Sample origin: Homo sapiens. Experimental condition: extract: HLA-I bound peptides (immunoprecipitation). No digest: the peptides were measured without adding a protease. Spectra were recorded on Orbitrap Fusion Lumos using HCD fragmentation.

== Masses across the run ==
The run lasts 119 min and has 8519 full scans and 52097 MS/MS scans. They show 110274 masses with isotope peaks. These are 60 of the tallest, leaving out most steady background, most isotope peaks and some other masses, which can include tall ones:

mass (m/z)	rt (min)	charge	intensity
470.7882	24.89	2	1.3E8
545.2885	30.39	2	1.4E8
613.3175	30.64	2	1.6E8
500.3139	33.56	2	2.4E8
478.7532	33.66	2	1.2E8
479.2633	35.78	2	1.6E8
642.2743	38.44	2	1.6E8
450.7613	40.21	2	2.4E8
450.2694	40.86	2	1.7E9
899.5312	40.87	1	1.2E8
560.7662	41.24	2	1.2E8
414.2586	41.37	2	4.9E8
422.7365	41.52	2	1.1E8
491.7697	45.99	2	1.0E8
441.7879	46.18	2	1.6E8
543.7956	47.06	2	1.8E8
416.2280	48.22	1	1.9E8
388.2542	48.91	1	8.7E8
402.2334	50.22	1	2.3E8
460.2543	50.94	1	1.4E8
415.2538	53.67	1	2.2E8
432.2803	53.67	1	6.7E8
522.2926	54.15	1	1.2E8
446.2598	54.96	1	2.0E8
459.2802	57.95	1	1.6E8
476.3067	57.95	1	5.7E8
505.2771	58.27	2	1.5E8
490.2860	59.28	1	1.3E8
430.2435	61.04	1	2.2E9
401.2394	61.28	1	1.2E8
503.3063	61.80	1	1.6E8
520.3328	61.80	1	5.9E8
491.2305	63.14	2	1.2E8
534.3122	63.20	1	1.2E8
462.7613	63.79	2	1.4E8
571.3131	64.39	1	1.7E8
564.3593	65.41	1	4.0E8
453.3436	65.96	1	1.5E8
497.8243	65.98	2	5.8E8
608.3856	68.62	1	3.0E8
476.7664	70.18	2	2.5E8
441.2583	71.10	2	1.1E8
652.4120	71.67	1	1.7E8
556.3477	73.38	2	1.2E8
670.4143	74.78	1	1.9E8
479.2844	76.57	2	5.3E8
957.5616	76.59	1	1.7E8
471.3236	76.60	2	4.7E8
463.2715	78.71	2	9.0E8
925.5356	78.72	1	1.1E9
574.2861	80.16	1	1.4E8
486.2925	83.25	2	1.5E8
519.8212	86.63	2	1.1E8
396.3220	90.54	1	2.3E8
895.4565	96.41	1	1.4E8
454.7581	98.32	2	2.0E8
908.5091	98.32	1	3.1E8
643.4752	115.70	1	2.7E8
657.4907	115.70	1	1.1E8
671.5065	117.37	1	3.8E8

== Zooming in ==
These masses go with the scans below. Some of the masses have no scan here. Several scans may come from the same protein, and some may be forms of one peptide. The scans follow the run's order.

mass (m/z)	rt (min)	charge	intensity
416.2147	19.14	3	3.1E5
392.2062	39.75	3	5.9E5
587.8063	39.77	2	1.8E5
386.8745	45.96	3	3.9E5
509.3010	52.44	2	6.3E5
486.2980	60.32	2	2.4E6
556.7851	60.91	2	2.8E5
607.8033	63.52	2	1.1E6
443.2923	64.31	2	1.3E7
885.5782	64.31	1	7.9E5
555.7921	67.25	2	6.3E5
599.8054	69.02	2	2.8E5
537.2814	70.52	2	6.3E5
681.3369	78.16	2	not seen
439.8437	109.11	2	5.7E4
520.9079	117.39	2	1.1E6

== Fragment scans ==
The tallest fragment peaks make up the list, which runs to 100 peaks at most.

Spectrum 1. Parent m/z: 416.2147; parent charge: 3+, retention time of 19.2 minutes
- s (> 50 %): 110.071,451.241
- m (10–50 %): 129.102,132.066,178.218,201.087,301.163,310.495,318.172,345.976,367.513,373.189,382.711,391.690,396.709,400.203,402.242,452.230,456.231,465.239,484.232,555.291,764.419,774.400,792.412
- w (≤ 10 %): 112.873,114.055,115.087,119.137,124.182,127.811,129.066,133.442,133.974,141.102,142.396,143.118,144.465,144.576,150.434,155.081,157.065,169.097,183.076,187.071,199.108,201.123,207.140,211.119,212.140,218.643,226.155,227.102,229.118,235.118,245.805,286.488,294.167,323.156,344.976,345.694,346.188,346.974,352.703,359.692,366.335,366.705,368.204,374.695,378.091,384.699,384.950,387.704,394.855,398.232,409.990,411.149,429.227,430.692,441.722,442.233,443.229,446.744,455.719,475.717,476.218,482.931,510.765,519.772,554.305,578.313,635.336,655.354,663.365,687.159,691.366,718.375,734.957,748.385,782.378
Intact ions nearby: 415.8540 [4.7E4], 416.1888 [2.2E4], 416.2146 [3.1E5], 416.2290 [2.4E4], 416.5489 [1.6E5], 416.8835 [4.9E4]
Assignments:
y3	318.172
y10(2+)	555.291
b2	235.118
b6	691.366
b6(2+)	346.188
b7	792.412
b7(2+)	396.709
b8(2+)	465.239
y2-H2O	201.087
b7-H2O	774.400
b7-H2O(2+)	387.704
b8-H2O(2+)	456.231
a7	764.419
internal PRATQ	554.305
internal PRATQT	655.354
Imm-H	110.071
Top hit: HPRATQTHVEA
Certainty: 0.90
Other possibilities: none

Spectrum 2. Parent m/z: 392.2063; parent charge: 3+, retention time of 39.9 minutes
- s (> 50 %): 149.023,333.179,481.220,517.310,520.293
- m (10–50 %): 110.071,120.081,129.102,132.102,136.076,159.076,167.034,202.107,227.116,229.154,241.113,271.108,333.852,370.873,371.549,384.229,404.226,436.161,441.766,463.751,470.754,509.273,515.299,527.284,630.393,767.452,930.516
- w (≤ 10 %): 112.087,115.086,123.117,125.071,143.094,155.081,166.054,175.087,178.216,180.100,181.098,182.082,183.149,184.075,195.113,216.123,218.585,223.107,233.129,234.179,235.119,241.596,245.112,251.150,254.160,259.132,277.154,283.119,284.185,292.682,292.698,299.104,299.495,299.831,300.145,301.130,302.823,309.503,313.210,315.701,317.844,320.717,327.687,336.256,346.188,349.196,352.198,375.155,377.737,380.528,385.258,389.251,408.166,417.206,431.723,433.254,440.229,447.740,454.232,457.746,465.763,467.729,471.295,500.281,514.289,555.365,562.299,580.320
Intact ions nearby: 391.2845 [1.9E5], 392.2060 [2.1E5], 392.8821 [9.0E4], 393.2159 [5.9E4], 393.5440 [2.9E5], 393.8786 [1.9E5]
Assignments:
y1	132.102
y3	389.251
y4	517.310
y5	630.393
y5(2+)	315.701
y6	767.452
y6(2+)	384.229
y7	930.516
y7(2+)	465.763
y8(2+)	514.289
y4-NH3	500.281
b2-CH4SO	181.098
b4-CH4SO	481.220
precursor-CH4SO(3+)	370.873
Imm-H	110.071
Imm-R-NH3	112.087
Imm-Y	136.076
Top hit: M[Oxidation]PYHIQRTI
Certainty: 0.99
Other possibilities: none

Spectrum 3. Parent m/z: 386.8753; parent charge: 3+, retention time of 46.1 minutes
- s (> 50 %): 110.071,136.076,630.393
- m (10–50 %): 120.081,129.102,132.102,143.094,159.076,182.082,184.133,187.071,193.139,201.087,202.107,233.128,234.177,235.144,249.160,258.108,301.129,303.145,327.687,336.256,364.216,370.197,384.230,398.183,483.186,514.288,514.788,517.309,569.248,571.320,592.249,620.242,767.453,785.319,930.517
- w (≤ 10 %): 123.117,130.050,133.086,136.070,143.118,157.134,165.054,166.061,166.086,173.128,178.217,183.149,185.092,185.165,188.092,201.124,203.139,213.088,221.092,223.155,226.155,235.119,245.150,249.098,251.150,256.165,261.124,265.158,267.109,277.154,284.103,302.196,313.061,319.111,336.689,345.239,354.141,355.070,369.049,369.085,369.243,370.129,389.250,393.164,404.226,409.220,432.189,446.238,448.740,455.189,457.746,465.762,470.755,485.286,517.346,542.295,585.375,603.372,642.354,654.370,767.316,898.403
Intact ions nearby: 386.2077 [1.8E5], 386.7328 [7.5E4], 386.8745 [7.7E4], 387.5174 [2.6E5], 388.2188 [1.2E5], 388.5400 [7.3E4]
Against scan 2, the neutral mass is about 15.99 Da lighter. Shared peaks include that scan's y3, y4, y5, y6, y6(2+), y7, y7(2+) and y8(2+).
Assignments:
y1	132.102
y3	389.250
y4	517.309
y5	630.393
y6	767.453
y6(2+)	384.230
y7	930.517
y7(2+)	465.762
y8(2+)	514.288
internal PYH	398.183
Imm-H	110.071
Imm-Y	136.076
Top hit: MPYHIQRTI
Certainty: 0.99
Other possibilities: none
Another precursor seems to contribute: VYISEHEHF [z=3] - y1 166.086, y2 303.145, y3 432.189, y4 569.248, y6 785.319, y7 898.403

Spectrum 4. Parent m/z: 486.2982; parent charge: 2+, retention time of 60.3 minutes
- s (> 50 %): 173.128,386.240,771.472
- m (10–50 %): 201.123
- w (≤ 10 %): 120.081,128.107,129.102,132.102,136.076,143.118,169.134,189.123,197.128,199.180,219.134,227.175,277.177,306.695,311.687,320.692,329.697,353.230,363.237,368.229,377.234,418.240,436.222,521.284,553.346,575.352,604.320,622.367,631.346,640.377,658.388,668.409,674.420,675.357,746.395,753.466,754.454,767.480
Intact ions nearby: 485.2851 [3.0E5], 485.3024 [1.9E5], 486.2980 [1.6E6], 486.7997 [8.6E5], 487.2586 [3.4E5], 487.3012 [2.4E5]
Assignments:
y1	132.102
y2	219.134
y5	575.352
y6	674.420
y7	771.472
y7(2+)	386.240
b2	201.123
b5	553.346
b5(2+)	277.177
b7	753.466
b7(2+)	377.234
b7-H2O(2+)	368.229
a2	173.128
internal VP-CO	169.134
internal VP	197.128
internal PVR	353.230
internal PVRLSS	640.377
Top hit: TVPVRLSSL
Certainty: 0.90
Other possibilities: TVPVRSLSL (0.10)

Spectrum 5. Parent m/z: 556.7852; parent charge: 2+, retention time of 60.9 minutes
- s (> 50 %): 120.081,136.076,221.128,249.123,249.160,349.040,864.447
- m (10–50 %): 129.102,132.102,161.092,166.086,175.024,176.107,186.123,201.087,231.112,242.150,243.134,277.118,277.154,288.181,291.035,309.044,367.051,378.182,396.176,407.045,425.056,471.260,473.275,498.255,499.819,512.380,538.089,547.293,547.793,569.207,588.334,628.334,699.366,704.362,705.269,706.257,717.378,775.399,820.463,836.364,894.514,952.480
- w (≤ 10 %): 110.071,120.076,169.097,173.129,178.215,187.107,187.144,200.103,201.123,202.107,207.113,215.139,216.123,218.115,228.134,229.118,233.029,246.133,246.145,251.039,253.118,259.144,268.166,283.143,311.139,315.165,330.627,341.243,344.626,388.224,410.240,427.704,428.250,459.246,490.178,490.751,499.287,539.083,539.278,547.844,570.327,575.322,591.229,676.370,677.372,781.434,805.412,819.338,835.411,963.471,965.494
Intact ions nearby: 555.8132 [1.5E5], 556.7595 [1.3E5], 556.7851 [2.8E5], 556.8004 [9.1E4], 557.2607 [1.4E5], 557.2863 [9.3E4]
Assignments:
y2	161.092
y6	588.334
y7	717.378
y8	864.447
y9	965.494
b2	249.123
b8	952.480
y6-H2O	570.327
y7-H2O	699.366
b2-H2O	231.112
b3-H2O	378.182
a2	221.128
internal EGK	315.165
internal EGKL	428.250
Imm-F	120.081
Top hit: FTFEGKLEAA
Certainty: 0.95
Other possibilities: none

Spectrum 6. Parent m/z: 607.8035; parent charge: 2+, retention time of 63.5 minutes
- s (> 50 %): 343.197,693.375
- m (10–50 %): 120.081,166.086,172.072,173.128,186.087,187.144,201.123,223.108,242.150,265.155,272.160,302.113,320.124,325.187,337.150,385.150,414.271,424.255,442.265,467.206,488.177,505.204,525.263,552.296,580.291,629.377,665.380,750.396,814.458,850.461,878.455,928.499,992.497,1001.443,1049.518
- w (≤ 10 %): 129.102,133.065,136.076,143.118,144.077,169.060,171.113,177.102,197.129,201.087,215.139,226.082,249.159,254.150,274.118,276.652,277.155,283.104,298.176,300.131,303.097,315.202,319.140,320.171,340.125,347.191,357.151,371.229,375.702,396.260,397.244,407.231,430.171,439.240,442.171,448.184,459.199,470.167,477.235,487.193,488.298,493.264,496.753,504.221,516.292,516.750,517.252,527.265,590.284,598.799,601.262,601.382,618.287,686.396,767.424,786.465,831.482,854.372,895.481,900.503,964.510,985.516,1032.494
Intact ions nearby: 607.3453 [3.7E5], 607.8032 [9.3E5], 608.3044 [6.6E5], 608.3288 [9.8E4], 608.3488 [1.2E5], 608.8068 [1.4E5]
Assignments:
y1	166.086
y2	223.108
y3	337.150
b2	320.171
b3	467.206
b4	580.291
b5	693.375
b5(2+)	347.191
b6	750.396
b6(2+)	375.702
b7	878.455
b8	992.497
b8(2+)	496.753
b9	1049.518
b9(2+)	525.263
y3-H2O	319.140
y3-NH3	320.124
y4-NH3	448.184
y5-NH3	505.204
y6-NH3	618.287
b4-CH4SO	516.292
b5-CH4SO	629.377
b6-CH4SO	686.396
b7-CH4SO	814.458
b8-CH4SO	928.499
b9-CH4SO	985.516
b9-NH3	1032.494
b9-NH3(2+)	516.750
a4	552.296
a5	665.380
a7	850.461
precursor-H2O(2+)	598.799
internal GQN	300.131
internal GQNG	357.151
Imm-F	120.081
Imm-Y	136.076
b9-NH3(2+) M+1	517.252
Top hit: RYM[Oxidation]ILGQNGF
Certainty: 0.99
Other possibilities: none

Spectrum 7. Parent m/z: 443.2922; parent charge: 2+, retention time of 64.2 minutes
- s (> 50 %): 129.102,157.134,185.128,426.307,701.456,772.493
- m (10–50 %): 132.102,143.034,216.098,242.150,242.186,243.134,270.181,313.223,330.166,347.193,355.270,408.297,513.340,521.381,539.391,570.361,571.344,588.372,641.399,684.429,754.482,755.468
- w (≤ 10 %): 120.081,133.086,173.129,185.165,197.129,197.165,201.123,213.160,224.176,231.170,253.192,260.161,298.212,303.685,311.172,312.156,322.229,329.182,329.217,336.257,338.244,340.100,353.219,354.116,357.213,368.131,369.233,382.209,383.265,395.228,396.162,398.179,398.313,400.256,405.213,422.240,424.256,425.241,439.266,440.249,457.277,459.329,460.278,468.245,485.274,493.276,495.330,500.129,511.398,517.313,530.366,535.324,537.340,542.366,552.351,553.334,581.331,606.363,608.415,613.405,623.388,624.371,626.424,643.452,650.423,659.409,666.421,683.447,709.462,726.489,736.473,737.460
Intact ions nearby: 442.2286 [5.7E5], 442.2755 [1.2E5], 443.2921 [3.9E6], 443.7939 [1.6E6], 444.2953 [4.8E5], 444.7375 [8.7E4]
Assignments:
y1	132.102
y2	260.161
y3	347.193
y4	460.278
y5	588.372
y6	701.456
y7	772.493
b2	185.128
b3	298.212
b4	426.307
b5	539.391
b6	626.424
b7	754.482
y2-H2O	242.150
y2-NH3	243.134
y3-H2O	329.182
y3-NH3	330.166
y5-H2O	570.361
y5-NH3	571.344
y6-H2O	683.447
y6-NH3	684.429
y7-NH3	755.468
b4-H2O	408.297
b5-H2O	521.381
b6-H2O	608.415
b7-H2O	736.473
b7-NH3	737.460
b7-NH3(2+)	369.233
a2	157.134
a4	398.313
a5	511.398
a7	726.489
internal IS-CO	173.129
internal IS	201.123
internal SQ	216.098
internal LK	242.186
internal ALK	313.223
internal KIS	329.217
internal LKI	355.270
internal KISQ	457.277
Top hit: IALKISQI
Certainty: 0.99
Other possibilities: none

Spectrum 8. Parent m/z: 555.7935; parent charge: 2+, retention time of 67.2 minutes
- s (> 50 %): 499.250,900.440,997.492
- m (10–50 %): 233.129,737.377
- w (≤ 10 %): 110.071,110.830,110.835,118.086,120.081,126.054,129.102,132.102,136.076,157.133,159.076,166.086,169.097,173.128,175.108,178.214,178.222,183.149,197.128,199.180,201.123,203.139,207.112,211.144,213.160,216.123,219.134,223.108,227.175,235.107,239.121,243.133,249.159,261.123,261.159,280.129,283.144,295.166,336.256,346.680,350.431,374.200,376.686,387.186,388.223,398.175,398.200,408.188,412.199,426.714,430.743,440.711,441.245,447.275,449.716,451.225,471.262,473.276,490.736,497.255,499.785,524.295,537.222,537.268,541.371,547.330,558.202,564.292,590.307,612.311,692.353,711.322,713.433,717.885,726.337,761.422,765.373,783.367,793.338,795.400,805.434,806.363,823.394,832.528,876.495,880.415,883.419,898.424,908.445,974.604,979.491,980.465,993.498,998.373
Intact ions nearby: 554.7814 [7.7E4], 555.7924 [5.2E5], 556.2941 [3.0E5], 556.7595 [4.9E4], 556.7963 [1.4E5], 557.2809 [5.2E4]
Assignments:
y1	118.086
y2	175.108
y5	590.307
y6	737.377
y7	900.440
y8	997.492
y8(2+)	499.250
b2	211.144
b6	805.434
b8	993.498
b8(2+)	497.255
y7-NH3	883.419
y8-NH3	980.465
y8-NH3(2+)	490.736
a2	183.149
internal PY-CO	233.129
internal PY	261.123
internal PYFR	564.292
internal PYFRQ	692.353
internal PYFRQM	823.394
Imm-F	120.081
Imm-Y	136.076
Top hit: IPYFRQMGV
Certainty: 0.99
Other possibilities: none

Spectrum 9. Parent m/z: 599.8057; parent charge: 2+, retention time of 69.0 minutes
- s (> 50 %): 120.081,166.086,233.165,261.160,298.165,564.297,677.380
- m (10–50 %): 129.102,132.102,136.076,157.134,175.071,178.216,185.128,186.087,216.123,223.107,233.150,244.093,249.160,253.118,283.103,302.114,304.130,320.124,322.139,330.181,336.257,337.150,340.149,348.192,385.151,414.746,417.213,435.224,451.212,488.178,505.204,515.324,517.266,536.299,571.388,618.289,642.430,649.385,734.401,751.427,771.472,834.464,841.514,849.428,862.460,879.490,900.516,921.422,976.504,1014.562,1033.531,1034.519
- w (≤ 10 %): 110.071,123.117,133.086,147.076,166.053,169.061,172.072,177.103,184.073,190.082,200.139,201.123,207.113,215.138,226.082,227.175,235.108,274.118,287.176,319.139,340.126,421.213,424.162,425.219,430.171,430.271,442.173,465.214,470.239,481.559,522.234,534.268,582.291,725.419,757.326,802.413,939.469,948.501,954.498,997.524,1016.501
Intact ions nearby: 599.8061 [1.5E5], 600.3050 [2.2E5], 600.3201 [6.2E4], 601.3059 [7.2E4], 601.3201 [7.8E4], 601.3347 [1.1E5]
Against scan 6, the neutral mass is about 16.00 Da lighter. Shared peaks include that scan's y1, y2 and y3. Moved by the same mass: scan 6's b3 to 451.212, b4 to 564.297, b5 to 677.380, b6 to 734.401, b7 to 862.460.
Assignments:
y1	166.086
y2	223.107
y3	337.150
y4	465.214
y5	522.234
b3	451.212
b4	564.297
b5	677.380
b6	734.401
b7	862.460
b8	976.504
b9	1033.531
b9(2+)	517.266
y3-H2O	319.139
y3-NH3	320.124
y5-NH3	505.204
y6-NH3	618.289
b9-NH3	1016.501
a4	536.299
a5	649.385
a7	834.464
Imm-F	120.081
Imm-Y	136.076
Top hit: RYMILGQNGF
Certainty: 0.99
Other possibilities: none

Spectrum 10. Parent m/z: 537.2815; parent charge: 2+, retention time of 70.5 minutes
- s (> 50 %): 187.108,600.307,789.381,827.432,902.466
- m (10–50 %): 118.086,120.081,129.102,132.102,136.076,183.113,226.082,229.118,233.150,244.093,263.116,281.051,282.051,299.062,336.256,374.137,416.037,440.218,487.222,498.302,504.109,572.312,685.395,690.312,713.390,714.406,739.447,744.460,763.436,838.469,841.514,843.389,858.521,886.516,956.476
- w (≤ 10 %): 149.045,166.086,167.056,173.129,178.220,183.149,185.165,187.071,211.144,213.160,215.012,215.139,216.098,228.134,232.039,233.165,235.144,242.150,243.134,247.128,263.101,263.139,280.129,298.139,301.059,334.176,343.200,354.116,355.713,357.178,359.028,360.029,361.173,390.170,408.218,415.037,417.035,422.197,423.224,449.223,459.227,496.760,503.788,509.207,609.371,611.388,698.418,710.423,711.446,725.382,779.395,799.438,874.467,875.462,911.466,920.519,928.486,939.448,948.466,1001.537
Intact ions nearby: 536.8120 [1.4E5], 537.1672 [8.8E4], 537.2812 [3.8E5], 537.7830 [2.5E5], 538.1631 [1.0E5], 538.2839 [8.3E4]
Assignments:
y1	118.086
y2	247.128
y3	361.173
b2	211.144
b4	487.222
b5	600.307
b6	713.390
b7	827.432
b8	956.476
y2-H2O	229.118
b4-CH4SO	423.224
b7-CH4SO	763.436
b8-NH3	939.448
a2	183.149
a4	459.227
a5	572.312
a6	685.395
a7	799.438
a8	928.486
internal INE	357.178
internal PM[Oxidation]E	374.137
internal M[Oxidation]EL	390.170
Top hit: IPM[Oxidation]ELINEV
Certainty: 0.90
Other possibilities: DSQRLLNEV (0.10)

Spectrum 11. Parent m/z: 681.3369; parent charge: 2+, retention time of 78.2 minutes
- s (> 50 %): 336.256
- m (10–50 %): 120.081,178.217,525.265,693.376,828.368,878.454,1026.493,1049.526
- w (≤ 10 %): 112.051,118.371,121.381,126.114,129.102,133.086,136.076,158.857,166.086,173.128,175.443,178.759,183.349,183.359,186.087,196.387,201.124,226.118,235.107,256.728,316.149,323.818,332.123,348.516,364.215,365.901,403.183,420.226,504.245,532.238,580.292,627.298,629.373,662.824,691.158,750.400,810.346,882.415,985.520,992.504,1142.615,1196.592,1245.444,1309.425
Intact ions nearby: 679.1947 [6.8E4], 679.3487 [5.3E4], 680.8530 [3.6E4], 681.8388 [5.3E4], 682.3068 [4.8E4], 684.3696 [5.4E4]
Relative to scan 6, the neutral mass is about 147.07 Da heavier. The peaks in common include scan 6's b4, b5, b6, b7, b8, b9, b9(2+) and y1.
Assignments:
y1	166.086
b4	580.292
b5	693.376
b6	750.400
b7	878.454
b8	992.504
b9	1049.526
b9(2+)	525.265
b10	1196.592
b9-CH4SO	985.520
Imm-F	120.081
Imm-Y	136.076
Top hit: RYM[Oxidation]ILGQNGFF
Certainty: 0.99
Other possibilities: none

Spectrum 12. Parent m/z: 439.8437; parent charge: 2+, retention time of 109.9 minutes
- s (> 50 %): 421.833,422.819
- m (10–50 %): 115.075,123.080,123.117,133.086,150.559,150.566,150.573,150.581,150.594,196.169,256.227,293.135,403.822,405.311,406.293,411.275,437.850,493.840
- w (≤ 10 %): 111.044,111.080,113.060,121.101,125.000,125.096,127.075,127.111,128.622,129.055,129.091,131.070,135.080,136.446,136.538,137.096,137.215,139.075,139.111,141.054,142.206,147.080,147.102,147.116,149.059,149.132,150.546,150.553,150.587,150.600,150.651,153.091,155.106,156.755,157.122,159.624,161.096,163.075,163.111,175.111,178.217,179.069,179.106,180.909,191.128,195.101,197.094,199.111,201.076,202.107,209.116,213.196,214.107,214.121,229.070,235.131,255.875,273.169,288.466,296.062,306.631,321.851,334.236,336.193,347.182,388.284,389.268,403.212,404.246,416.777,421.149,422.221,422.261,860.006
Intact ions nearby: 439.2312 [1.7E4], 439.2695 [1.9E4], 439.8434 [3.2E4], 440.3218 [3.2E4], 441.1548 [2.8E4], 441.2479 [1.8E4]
Assignments: none made
Top hit: not identified

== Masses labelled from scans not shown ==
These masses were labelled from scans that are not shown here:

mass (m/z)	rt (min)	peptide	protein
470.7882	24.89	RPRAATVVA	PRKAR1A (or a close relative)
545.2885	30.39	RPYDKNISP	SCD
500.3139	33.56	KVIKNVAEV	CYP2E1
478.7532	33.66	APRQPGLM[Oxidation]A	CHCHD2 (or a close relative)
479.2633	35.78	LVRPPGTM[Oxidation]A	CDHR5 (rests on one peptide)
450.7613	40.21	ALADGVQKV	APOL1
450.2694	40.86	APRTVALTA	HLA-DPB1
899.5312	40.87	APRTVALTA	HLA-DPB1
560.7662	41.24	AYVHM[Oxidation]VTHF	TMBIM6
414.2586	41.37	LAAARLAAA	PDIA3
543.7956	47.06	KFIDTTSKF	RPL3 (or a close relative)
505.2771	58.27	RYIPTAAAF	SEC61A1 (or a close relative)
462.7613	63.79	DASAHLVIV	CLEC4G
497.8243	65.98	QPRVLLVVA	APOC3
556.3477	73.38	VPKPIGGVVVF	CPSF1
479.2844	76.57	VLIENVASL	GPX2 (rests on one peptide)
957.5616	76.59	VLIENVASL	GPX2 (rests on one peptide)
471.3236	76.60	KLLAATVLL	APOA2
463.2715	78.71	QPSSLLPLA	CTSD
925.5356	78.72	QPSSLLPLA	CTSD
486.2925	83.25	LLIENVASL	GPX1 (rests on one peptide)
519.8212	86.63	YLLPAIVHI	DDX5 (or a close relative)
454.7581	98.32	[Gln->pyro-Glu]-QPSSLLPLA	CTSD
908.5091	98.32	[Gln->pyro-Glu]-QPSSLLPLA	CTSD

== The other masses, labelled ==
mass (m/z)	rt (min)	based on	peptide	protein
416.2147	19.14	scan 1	HPRATQTHVEA	HEATR5B
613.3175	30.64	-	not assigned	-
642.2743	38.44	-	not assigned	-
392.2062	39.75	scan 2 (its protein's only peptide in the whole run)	M[Oxidation]PYHIQRTI	CYSLTR1 (rests on one peptide)
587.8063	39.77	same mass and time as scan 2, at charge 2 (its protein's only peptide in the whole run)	M[Oxidation]PYHIQRTI	CYSLTR1 (rests on one peptide)
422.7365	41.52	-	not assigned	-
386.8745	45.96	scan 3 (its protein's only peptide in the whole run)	MPYHIQRTI	CYSLTR1 (rests on one peptide)
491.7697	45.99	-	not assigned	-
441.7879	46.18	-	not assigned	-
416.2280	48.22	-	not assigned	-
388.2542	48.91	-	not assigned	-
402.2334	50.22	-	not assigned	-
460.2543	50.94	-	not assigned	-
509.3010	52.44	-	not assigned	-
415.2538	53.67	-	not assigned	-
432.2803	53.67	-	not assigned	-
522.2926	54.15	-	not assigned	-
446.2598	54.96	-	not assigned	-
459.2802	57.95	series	likely an ethoxylated polymer, in a series 44.026 Da apart in neutral mass	-
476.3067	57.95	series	likely an ethoxylated polymer, in a series 44.026 Da apart in neutral mass	-
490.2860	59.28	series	likely an ethoxylated polymer, in a series 44.026 Da apart in neutral mass	-
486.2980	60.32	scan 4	TVPVRLSSL	TRRAP
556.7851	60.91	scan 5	FTFEGKLEAA	NPEPPSL1 (or a close relative)
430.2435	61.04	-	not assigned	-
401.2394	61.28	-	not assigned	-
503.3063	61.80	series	likely an ethoxylated polymer, in a series 44.026 Da apart in neutral mass	-
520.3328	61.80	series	likely an ethoxylated polymer, in a series 44.026 Da apart in neutral mass	-
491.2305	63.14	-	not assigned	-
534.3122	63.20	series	likely an ethoxylated polymer, in a series 44.026 Da apart in neutral mass	-
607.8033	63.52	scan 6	RYM[Oxidation]ILGQNGF	PGM5
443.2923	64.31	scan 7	IALKISQI	PGM5
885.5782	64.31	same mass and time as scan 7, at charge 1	IALKISQI	PGM5
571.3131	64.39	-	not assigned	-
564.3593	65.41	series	likely an ethoxylated polymer, in a series 44.026 Da apart in neutral mass	-
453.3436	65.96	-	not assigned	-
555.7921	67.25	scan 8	IPYFRQMGV	PGM5
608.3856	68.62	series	likely an ethoxylated polymer, in a series 44.026 Da apart in neutral mass	-
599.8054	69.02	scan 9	RYMILGQNGF	PGM5
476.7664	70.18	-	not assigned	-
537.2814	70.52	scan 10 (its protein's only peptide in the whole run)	IPM[Oxidation]ELINEV	KAT2B (rests on one peptide)
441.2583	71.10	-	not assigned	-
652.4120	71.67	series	likely an ethoxylated polymer, in a series 44.026 Da apart in neutral mass	-
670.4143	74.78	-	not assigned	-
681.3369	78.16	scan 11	RYM[Oxidation]ILGQNGFF	PGM5
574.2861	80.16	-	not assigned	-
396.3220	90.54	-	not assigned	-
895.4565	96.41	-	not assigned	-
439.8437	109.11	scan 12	not assigned	-
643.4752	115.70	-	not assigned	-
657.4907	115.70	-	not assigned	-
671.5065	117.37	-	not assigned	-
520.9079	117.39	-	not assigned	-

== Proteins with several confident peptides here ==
- Scans 6, 7, 8, 9 and 11: 4 peptides of Phosphoglucomutase-like protein 5 (PGM5, Q15124). These scans cover residues 298-308, 325-333 and 547-554 of its 567 residues.